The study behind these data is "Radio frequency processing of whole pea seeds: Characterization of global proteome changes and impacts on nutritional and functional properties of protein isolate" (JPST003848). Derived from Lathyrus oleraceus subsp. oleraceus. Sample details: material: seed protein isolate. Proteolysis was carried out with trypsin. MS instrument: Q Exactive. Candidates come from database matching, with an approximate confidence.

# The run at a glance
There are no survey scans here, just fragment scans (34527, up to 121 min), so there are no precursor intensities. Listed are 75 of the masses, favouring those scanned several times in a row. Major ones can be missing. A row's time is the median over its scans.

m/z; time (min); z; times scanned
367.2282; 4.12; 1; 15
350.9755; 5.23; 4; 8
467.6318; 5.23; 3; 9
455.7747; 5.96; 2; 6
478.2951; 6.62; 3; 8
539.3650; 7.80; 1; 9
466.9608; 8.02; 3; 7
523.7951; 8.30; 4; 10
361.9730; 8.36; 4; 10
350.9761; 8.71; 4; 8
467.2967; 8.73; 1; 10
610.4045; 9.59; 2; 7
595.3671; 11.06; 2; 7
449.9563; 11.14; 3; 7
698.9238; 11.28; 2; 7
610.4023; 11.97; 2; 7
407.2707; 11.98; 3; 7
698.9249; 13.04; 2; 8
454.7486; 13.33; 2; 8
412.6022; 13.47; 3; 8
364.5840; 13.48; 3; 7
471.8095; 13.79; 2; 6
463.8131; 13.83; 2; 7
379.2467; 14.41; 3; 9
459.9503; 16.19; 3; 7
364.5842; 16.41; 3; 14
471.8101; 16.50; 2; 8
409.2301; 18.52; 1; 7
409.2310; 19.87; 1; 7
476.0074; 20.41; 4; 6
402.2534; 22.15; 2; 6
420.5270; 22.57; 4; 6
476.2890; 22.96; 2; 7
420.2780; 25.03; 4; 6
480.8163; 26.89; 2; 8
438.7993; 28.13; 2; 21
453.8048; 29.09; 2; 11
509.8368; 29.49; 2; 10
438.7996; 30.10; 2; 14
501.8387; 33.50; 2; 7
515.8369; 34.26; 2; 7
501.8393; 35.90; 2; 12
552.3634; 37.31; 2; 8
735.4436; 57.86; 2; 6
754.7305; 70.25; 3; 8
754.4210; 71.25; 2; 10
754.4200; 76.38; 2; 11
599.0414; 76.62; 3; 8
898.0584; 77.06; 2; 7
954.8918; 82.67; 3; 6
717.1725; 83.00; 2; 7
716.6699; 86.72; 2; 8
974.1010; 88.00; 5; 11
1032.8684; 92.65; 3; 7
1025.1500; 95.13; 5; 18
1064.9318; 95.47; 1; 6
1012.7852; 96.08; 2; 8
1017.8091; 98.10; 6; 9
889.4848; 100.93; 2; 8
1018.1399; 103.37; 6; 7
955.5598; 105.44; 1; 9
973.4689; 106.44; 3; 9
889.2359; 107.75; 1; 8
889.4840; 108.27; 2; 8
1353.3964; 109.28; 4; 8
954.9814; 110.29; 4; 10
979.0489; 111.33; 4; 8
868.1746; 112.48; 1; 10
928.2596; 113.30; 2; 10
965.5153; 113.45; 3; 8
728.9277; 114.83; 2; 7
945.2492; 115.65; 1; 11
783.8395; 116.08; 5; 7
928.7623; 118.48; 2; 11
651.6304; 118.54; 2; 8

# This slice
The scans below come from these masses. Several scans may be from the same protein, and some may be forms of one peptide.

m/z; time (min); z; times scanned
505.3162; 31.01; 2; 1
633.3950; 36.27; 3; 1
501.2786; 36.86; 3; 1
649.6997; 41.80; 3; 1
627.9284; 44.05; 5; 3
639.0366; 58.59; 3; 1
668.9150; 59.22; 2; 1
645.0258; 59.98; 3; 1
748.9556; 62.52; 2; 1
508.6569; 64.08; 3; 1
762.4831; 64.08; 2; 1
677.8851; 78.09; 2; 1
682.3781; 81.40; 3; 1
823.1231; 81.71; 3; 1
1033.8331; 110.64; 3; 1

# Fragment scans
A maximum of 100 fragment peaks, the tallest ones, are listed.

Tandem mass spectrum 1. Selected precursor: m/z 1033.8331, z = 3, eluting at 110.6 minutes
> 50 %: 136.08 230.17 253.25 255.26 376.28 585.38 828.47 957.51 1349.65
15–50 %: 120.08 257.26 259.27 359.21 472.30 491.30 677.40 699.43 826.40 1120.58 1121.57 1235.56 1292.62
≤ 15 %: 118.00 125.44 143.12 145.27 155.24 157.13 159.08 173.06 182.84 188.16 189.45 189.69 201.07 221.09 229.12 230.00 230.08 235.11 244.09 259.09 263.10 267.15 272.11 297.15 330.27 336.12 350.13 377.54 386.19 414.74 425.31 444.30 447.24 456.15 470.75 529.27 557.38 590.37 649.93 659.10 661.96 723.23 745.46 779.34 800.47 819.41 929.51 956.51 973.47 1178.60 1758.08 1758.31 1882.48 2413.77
Likeliest peptide: [+229.1629]-EIINEEYGDGIMSAIDFFC[+45.9877]SVDK[+229.1629] (90%)
Source protein: Cyanate hydratase (CYN, A0A9D4W7E6)
Identified fragments: 120.08 [F immonium], 136.08 [Y immonium], 159.08 [internal-SA], 173.06 [internal-GD], 221.09 [internal-YG], 229.12 [internal-ID], 230.08 [internal-GDG], 230.17 [whole tag], 235.11 [internal-DF-28], 244.09 [internal-NE], 259.09 [internal-EE], 263.10 [internal-DF], 336.12 [internal-YGD], 350.13 [internal-EYG], 359.21 [b1], 376.28 [y1], 444.30 [a2], 472.30 [b2], 491.30 [y2], 557.38 [a3], 585.38 [b3], 590.37 [y3], 677.40 [y4], 699.43 [b4], 800.47 [a5], 826.40 [y5], 828.47 [b5], 929.51 [a6], 957.51 [b6], 973.47 [y6], 1120.58 [b7], 1235.56 [y8], 1292.62 [b9], 1349.65 [b10]

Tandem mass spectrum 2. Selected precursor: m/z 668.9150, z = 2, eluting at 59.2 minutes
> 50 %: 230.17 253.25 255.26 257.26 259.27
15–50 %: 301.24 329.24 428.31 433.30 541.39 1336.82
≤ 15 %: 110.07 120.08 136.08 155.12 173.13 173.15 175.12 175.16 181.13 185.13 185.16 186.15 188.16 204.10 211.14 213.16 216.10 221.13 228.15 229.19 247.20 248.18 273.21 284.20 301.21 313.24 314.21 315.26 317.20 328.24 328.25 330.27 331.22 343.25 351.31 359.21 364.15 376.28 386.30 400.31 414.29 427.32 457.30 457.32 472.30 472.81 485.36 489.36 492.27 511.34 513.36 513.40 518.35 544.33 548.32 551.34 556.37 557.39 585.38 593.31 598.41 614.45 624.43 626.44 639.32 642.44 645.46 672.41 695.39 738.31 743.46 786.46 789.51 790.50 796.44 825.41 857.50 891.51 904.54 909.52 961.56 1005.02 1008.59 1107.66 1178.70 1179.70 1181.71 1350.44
Likeliest peptide: [+229.1629]-VVLTFDGK[+229.1629] (99%)
Source protein: Cyanate hydratase (CYN, A0A9D4W7E6)
Identified fragments: 120.08 [F immonium], 230.17 [whole tag], 301.24 [a1], 314.21 [internal-VLT], 329.24 [b1], 364.15 [internal-TFD], 376.28 [y1], 400.31 [a2], 428.31 [b2], 433.30 [y2], 513.40 [a3], 541.39 [b3], 548.32 [y3], 614.45 [a4], 624.43 [b4-18], 642.44 [b4], 695.39 [y4], 789.51 [b5], 796.44 [y5], 891.51 [y6-18], 904.54 [b6], 909.52 [y6], 961.56 [b7], 1008.59 [y7], 1336.82 [parent]

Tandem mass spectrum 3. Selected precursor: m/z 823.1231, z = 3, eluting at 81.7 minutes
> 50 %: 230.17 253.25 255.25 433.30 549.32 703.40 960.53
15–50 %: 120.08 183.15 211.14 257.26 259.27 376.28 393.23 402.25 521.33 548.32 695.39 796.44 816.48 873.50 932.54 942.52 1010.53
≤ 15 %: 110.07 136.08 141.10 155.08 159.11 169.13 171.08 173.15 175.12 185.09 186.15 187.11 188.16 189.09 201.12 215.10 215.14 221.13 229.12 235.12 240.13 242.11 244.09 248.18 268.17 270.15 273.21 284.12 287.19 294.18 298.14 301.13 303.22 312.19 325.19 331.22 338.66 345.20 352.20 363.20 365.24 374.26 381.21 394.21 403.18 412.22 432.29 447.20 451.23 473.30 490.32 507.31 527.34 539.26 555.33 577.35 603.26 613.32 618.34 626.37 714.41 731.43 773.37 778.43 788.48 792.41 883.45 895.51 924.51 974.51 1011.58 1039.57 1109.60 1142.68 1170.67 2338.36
Likeliest peptide: [+229.1629]-TAFPGLGSPITSVDVTFDGK[+229.1629] (99%)
Source protein: Protein cypro4 (KIW84_073193, A0A9D4VMZ6)
Identified fragments: 120.08 [F immonium], 155.08 [internal-PG], 159.11 [internal-SV-28], 171.08 [internal-TS-18], 183.15 [internal-PI-28], 185.09 [internal-SP], 187.11 [internal-SV], 189.09 [internal-TS], 201.12 [internal-VT], 211.14 [internal-PI], 215.10 [internal-VD], 215.14 [internal-IT], 230.17 [whole tag], 242.11 [internal-GSP], 268.17 [internal-PGL], 294.18 [internal-PIT-18], 303.22 [a1], 312.19 [internal-PIT], 325.19 [internal-PGLG], 331.22 [b1], 374.26 [a2], 376.28 [y1], 402.25 [b2], 403.18 [internal-TSVD], 412.22 [internal-PGLGS], 433.30 [y2], 521.33 [a3], 548.32 [y3], 549.32 [b3], 613.32 [internal-PITSVD], 695.39 [y4], 703.40 [b5], 778.43 [y5-18], 788.48 [a6], 796.44 [y5], 816.48 [b6], 873.50 [b7], 895.51 [y6], 932.54 [a8], 942.52 [b8-18], 960.53 [b8], 1010.53 [y7], 1039.57 [b9-18], 1109.60 [y8], 1170.67 [b10]

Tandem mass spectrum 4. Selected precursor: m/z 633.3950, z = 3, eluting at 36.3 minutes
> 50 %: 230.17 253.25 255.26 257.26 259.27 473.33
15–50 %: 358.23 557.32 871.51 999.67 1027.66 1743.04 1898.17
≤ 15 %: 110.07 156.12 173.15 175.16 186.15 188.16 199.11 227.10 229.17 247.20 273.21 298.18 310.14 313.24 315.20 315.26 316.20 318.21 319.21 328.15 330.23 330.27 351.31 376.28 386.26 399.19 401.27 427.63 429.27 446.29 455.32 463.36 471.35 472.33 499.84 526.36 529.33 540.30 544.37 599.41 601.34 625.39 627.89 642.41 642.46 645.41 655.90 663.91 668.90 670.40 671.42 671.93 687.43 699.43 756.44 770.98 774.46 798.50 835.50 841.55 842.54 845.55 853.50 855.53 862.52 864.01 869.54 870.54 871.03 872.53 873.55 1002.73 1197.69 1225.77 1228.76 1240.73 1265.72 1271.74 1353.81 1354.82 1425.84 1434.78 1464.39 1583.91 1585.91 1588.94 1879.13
Likeliest peptide: [+229.1629]-QAQLK[+229.1629]PETAPK[+229.1629] (99%)
Source protein: Cyanate hydratase (CYN, A0A9D4W7E6)
Identified fragments: 230.17 [whole tag], 310.14 [internal-PET-18], 328.15 [internal-PET], 330.23 [a1], 358.23 [b1], 376.28 [y1], 399.19 [internal-PETA], 401.27 [a2], 429.27 [b2], 455.32 [y2-18], 473.33 [y2], 526.36 [y3-18], 529.33 [a3], 540.30 [b3-17], 544.37 [y3], 557.32 [b3], 599.41 [internal-QLK[+229.1629]], 642.41 [a4], 645.41 [y4], 668.90 [b8-18^2], 670.40 [b4], 756.44 [y5-18], 770.98 [y10^2], 774.46 [y5], 853.50 [y6-18], 871.51 [y6], 999.67 [a5], 1027.66 [b5], 1228.76 [y7], 1354.82 [b8], 1425.84 [b9], 1898.17 [parent]

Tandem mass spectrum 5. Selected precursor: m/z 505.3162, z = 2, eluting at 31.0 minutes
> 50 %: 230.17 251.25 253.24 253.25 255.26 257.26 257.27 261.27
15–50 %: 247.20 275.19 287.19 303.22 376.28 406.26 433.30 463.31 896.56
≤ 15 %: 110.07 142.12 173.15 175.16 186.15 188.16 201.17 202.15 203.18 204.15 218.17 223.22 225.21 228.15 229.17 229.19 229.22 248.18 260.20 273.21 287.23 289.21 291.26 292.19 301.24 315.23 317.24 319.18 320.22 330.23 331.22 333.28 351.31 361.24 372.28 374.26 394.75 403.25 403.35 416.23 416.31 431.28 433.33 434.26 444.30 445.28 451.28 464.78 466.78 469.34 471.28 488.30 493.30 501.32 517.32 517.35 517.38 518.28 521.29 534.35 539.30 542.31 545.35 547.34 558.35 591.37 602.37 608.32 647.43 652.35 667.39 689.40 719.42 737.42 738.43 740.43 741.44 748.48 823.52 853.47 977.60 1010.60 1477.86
Likeliest peptide: none found

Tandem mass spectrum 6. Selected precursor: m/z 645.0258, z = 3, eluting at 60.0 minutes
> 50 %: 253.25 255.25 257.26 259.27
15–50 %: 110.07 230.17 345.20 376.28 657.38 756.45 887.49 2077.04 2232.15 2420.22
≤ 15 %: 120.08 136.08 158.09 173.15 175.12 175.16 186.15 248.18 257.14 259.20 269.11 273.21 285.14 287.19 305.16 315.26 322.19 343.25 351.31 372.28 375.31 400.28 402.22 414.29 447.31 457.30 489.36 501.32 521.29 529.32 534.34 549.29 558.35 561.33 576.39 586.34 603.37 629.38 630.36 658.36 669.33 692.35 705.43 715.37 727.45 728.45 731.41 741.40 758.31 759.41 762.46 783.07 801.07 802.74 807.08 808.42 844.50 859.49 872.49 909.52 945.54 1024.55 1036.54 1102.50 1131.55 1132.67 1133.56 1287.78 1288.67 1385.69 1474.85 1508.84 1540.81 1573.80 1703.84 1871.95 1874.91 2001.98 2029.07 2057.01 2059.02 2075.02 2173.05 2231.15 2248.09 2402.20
Likeliest peptide: [+229.1629]-LNEAVMHFGESIK[+229.1629] (99%)
Source protein: Cyanate hydratase (CYN, A0A9D4W7E6)
Identified fragments: 110.07 [H immonium], 120.08 [F immonium], 230.17 [whole tag], 315.26 [a1], 343.25 [b1], 376.28 [y1], 457.30 [b2], 489.36 [y2], 558.35 [a3], 576.39 [y3], 586.34 [b3], 629.38 [a4], 657.38 [b4], 705.43 [y4], 728.45 [a5], 756.45 [b5], 762.46 [y5], 859.49 [a6], 887.49 [b6], 909.52 [y6], 1024.55 [b7], 1573.80 [y12-17]

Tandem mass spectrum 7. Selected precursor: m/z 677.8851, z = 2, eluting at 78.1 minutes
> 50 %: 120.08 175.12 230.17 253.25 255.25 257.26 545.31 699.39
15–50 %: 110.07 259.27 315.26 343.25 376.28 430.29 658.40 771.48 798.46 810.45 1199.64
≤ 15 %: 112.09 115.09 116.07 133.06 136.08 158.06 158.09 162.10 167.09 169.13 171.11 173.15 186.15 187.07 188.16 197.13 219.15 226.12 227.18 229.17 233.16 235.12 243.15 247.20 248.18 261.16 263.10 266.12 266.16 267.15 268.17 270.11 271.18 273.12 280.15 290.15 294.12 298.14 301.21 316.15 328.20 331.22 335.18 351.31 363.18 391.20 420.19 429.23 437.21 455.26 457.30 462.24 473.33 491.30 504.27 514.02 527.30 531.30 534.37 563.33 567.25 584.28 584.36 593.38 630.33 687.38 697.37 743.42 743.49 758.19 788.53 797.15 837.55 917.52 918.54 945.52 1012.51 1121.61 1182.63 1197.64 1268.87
Likeliest peptide: [+229.1629]-ISDILFFDR (99%)
Source protein: Protein TOC75, chloroplastic (TOC75, Q43715)
Identified fragments: 112.09 [R-17 immonium], 120.08 [F immonium], 158.09 [y1-17], 175.12 [y1], 230.17 [whole tag], 273.12 [y2-17], 290.15 [y2], 298.14 [internal-SDI-18], 315.26 [a1], 316.15 [internal-SDI], 343.25 [b1], 420.19 [y3-17], 429.23 [internal-SDIL], 430.29 [b2], 437.21 [y3], 527.30 [b3-18], 545.31 [b3], 567.25 [y4-17], 584.28 [y4], 658.40 [b4], 697.37 [y5], 743.49 [a5], 771.48 [b5], 810.45 [y6], 918.54 [b6], 1012.51 [y8]

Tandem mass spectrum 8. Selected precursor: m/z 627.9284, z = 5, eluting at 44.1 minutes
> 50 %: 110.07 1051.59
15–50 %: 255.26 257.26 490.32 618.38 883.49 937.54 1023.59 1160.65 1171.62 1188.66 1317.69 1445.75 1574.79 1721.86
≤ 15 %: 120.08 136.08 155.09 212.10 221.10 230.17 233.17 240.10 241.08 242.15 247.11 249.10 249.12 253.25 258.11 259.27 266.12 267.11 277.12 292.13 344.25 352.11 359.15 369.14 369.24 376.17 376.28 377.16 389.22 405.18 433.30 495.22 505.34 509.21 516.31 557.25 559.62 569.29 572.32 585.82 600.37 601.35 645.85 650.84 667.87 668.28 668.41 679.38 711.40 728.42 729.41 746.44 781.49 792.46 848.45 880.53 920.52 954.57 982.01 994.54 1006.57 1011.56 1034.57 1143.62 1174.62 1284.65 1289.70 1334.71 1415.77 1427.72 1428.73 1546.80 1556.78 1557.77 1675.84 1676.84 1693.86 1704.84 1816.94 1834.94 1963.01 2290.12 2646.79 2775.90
Likeliest peptide: no confident match
Some peaks fit a peptide that may have been co-isolated: [+229.1629]-RFYLAGNHEQEFLQYQHQQGGK[+229.1629] (5+, m/z 628.13): 376.28 [y1], 433.30 [y2], 490.32 [y3], 618.38 [y4], 746.44 [y5], 880.53 [b5], 883.49 [y6], 937.54 [b6], 1011.56 [y7], 1051.59 [b7], 1174.62 [y8], 1317.69 [b9], 1445.75 [b10], 1574.79 [b11], 1721.86 [b12], 1834.94 [b13], 1963.01 [b14]

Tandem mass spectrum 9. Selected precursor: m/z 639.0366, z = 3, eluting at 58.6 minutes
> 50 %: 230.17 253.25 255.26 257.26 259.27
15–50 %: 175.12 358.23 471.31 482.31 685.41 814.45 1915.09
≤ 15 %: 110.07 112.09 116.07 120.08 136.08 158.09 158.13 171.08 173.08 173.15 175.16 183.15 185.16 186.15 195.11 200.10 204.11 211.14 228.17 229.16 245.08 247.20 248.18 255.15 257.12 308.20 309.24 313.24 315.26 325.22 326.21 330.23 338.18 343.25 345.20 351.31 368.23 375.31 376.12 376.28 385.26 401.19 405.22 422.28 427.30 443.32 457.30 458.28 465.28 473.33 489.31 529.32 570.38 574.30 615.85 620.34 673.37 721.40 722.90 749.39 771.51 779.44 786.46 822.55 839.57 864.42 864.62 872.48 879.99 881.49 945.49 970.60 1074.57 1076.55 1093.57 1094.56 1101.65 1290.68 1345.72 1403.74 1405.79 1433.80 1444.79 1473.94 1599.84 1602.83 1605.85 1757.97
Likeliest peptide: [+229.1629]-QLVDEMMK[+229.1629]PPLR (99%)
Source protein: Cyanate hydratase (CYN, A0A9D4W7E6)
Identified fragments: 112.09 [R-17 immonium], 158.09 [y1-17], 175.12 [y1], 230.17 [whole tag], 308.20 [internal-PPL], 330.23 [a1], 358.23 [b1], 368.23 [y3-17], 376.12 [internal-DEM], 385.26 [y3], 443.32 [a2], 465.28 [y4-17], 471.31 [b2], 482.31 [y4], 570.38 [b3], 615.85 [y8^2], 620.34 [internal-MMK[+229.1629]], 673.37 [y9^2], 685.41 [b4], 722.90 [y10^2], 749.39 [internal-EMMK[+229.1629]], 779.44 [y11^2], 786.46 [a5], 814.45 [b5], 822.55 [y5-17], 839.57 [y5], 945.49 [b6], 970.60 [y6], 1101.65 [y7], 1345.72 [y9], 1405.79 [a8], 1433.80 [b8], 1444.79 [y10], 1915.09 [parent]

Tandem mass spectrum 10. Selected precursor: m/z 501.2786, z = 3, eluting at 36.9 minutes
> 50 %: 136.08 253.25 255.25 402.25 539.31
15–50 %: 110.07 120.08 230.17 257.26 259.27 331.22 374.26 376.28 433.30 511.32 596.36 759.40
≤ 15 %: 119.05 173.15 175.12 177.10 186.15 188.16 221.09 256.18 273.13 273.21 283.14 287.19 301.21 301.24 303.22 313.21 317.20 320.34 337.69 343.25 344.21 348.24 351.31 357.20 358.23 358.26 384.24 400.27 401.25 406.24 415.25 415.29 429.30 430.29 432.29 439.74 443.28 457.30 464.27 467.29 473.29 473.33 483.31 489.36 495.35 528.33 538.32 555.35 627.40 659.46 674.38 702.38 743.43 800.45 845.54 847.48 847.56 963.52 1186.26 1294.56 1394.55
Likeliest peptide: [+229.1629]-TAHYGFYGK[+229.1629] (99%)
Source protein: Late embryogenesis abundant protein LEA-2 subgroup domain-containing protein (KIW84_030059, A0A9D4XND7)
Identified fragments: 110.07 [H immonium], 120.08 [F immonium], 136.08 [Y immonium], 221.09 [internal-YG], 230.17 [whole tag], 303.22 [a1], 331.22 [b1], 358.26 [y1-18], 374.26 [a2], 376.28 [y1], 384.24 [b2-18], 402.25 [b2], 415.29 [y2-18], 433.30 [y2], 511.32 [a3], 539.31 [b3], 596.36 [y3], 674.38 [a4], 702.38 [b4], 743.43 [y4], 759.40 [b5], 800.45 [y5], 963.52 [y6]

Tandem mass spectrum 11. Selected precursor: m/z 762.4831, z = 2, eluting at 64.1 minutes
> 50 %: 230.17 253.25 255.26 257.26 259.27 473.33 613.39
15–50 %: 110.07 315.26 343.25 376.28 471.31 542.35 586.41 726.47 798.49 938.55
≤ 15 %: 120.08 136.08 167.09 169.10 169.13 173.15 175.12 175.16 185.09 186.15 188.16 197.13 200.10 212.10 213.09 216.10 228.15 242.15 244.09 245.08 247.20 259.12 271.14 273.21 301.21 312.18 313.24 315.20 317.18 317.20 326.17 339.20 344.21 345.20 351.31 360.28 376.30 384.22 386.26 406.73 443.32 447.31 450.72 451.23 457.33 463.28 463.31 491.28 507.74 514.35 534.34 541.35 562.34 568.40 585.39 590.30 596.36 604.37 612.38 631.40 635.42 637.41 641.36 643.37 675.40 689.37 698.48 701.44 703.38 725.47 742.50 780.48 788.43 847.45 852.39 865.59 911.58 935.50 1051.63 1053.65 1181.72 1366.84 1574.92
Likeliest peptide: [+229.1629]-LQAALPDLPK[+229.1629] (99%)
Source protein: Cyanate hydratase (CYN, A0A9D4W7E6)
Identified fragments: 185.09 [internal-PD-28], 200.10 [internal-QA], 213.09 [internal-PD], 230.17 [whole tag], 271.14 [internal-QAA], 315.26 [a1], 326.17 [internal-LPD], 343.25 [b1], 376.28 [y1], 384.22 [internal-QAAL], 443.32 [a2], 471.31 [b2], 473.33 [y2], 514.35 [a3], 542.35 [b3], 568.40 [y3-18], 585.39 [a4], 586.41 [y3], 596.36 [b4-17], 613.39 [b4], 698.48 [a5], 701.44 [y4], 726.47 [b5], 780.48 [y5-18], 798.49 [y5], 911.58 [y6], 938.55 [b7], 1051.63 [b8], 1053.65 [y8], 1181.72 [y9]

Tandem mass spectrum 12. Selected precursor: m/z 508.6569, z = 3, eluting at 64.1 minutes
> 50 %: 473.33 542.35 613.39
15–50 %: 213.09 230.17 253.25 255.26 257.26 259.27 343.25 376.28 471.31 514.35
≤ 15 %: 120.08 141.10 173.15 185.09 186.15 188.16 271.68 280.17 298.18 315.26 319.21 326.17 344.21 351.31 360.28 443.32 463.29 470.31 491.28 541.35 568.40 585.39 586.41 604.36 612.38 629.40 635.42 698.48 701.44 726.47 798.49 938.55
The same neutral mass as scan 11, in a different charge state and at about the same time. Recurring here: scan 11's b4, b5, b7, y1, y2, y3, y4 and y5.
Likeliest peptide: [+229.1629]-LQAALPDLPK[+229.1629] (99%)
Source protein: Cyanate hydratase (CYN, A0A9D4W7E6)
Identified fragments: 185.09 [internal-PD-28], 213.09 [internal-PD], 230.17 [whole tag], 315.26 [a1], 326.17 [internal-LPD], 343.25 [b1], 376.28 [y1], 443.32 [a2], 471.31 [b2], 473.33 [y2], 514.35 [a3], 542.35 [b3], 568.40 [y3-18], 585.39 [a4], 586.41 [y3], 613.39 [b4], 698.48 [a5], 701.44 [y4], 726.47 [b5], 798.49 [y5], 938.55 [b7]

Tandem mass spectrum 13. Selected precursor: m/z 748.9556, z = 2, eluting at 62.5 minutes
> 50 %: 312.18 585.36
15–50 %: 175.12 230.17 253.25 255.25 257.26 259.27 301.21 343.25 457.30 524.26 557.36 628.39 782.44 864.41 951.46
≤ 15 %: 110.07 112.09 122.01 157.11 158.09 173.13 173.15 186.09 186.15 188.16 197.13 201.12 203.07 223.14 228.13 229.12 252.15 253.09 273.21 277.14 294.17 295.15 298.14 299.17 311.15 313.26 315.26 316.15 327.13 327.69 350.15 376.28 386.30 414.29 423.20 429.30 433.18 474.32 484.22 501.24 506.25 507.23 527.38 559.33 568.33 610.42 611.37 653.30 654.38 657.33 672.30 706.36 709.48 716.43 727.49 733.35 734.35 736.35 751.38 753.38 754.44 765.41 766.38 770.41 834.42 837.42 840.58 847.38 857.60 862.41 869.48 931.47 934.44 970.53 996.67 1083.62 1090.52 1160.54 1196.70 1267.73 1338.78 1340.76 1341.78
Likeliest peptide: [+229.1629]-AILTVLRPNDR (75%)
Identified fragments: 112.09 [R-17 immonium], 157.11 [y1-18], 158.09 [y1-17], 175.12 [y1], 230.17 [whole tag], 273.21 [a1], 301.21 [b1], 386.30 [a2], 414.29 [b2], 484.22 [y4-17], 501.24 [y4], 527.38 [b3], 610.42 [b4-18], 657.33 [y5], 709.48 [b5-18], 727.49 [b5], 770.41 [y6], 840.58 [b6], 869.48 [y7], 970.53 [y8], 996.67 [b7], 1083.62 [y9], 1196.70 [y10]

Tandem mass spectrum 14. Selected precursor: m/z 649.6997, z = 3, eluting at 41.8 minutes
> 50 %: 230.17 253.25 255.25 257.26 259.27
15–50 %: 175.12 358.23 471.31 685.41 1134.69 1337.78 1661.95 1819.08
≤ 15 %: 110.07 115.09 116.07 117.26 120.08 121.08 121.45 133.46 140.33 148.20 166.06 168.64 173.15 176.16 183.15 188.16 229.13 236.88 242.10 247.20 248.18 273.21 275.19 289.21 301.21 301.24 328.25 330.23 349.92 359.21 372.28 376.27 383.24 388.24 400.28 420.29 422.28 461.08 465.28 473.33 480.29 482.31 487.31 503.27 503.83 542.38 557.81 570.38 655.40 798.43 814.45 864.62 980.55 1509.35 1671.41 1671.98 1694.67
Compared with scan 9, the neutral mass is about 31.99 Da heavier. The peaks in common include that scan's b1, b2, b3, b4, b5, y1 and y4.
Likeliest peptide: [+229.1629]-QLVDEM[+15.9949]M[+15.9949]K[+229.1629]PPLR (99%)
Source protein: Cyanate hydratase (CYN, A0A9D4W7E6)
Identified fragments: 175.12 [y1], 230.17 [whole tag], 330.23 [a1], 358.23 [b1], 420.29 [y5^2], 465.28 [y4-17], 471.31 [b2], 482.31 [y4], 542.38 [a3], 570.38 [b3], 685.41 [b4], 814.45 [b5]

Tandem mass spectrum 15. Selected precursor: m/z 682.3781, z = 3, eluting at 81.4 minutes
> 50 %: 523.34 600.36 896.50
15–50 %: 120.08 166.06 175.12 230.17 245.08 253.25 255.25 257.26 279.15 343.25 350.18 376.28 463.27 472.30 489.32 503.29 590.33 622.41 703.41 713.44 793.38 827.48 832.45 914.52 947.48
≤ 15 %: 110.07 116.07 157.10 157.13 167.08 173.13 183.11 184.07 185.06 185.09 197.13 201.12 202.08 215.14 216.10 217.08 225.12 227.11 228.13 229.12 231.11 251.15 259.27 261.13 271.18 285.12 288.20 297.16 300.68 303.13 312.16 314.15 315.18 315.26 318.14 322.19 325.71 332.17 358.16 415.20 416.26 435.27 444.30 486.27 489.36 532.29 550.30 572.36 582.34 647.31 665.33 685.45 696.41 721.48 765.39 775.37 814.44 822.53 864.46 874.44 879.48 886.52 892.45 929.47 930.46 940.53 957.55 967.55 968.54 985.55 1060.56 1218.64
Likeliest peptide: [+229.1629]-IEQLNSAIDEISSQLR (99%)
Source protein: glyceraldehyde-3-phosphate dehydrogenase (NADP(+)) (phosphorylating) (KIW84_050286, A0A9D4WKT7)
Identified fragments: 173.13 [internal-IS-28], 175.12 [y1], 183.11 [internal-IS-18], 184.07 [internal-NS-18], 201.12 [internal-IS], 202.08 [internal-NS], 216.10 [internal-SQ], 217.08 [internal-DE-28], 228.13 [internal-LN], 229.12 [internal-ID], 230.17 [whole tag], 245.08 [internal-DE], 271.18 [y2-17], 285.12 [internal-SSQ-18], 288.20 [y2], 303.13 [internal-SSQ], 315.26 [a1], 343.25 [b1], 358.16 [internal-IDE], 416.26 [y3], 444.30 [a2], 472.30 [b2], 486.27 [y4-17], 503.29 [y4], 572.36 [a3], 582.34 [b3-18], 590.33 [y5], 600.36 [b3], 685.45 [a4], 696.41 [b4-17], 703.41 [y6], 713.44 [b4], 814.44 [y7-18], 827.48 [b5], 832.45 [y7], 886.52 [a6], 896.50 [b6-18], 914.52 [b6], 929.47 [y8-18], 930.46 [y8-17], 947.48 [y8], 957.55 [a7], 967.55 [b7-18], 985.55 [b7], 1060.56 [y9], 1218.64 [y11]

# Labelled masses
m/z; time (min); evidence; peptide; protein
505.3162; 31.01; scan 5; not assigned; -
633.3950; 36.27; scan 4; [+229.1629]-QAQLK[+229.1629]PETAPK[+229.1629]; CYN
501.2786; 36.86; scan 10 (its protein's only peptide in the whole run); [+229.1629]-TAHYGFYGK[+229.1629]; Late embryogenesis abundant protein LEA-2 subgroup domain-containing protein (A0A9D4XND7) (rests on one peptide)
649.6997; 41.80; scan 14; [+229.1629]-QLVDEM[+15.9949]M[+15.9949]K[+229.1629]PPLR; CYN
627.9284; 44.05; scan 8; not assigned; -
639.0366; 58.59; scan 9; [+229.1629]-QLVDEMMK[+229.1629]PPLR; CYN
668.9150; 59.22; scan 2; [+229.1629]-VVLTFDGK[+229.1629]; CYN
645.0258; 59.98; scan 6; [+229.1629]-LNEAVMHFGESIK[+229.1629]; CYN
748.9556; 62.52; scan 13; [+229.1629]-AILTVLRPNDR (uncertain); -
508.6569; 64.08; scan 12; [+229.1629]-LQAALPDLPK[+229.1629]; CYN
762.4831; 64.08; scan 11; [+229.1629]-LQAALPDLPK[+229.1629]; CYN
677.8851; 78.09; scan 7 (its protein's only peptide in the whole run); [+229.1629]-ISDILFFDR; TOC75 (rests on one peptide)
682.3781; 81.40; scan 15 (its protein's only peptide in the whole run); [+229.1629]-IEQLNSAIDEISSQLR; glyceraldehyde-3-phosphate dehydrogenase (NADP(+)) (phosphorylating) (A0A9D4WKT7) (rests on one peptide)
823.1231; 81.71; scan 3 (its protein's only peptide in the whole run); [+229.1629]-TAFPGLGSPITSVDVTFDGK[+229.1629]; Protein cypro4 (A0A9D4VMZ6) (rests on one peptide)
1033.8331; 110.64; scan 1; [+229.1629]-EIINEEYGDGIMSAIDFFC[+45.9877]SVDK[+229.1629]; CYN

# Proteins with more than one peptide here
- Scans 1, 2, 4, 6, 9, 11, 12 and 14: 6 peptides of Cyanate hydratase (CYN, A0A9D4W7E6). These scans cover residues 44-76, 91-126 and 136-143 of its 165 residues.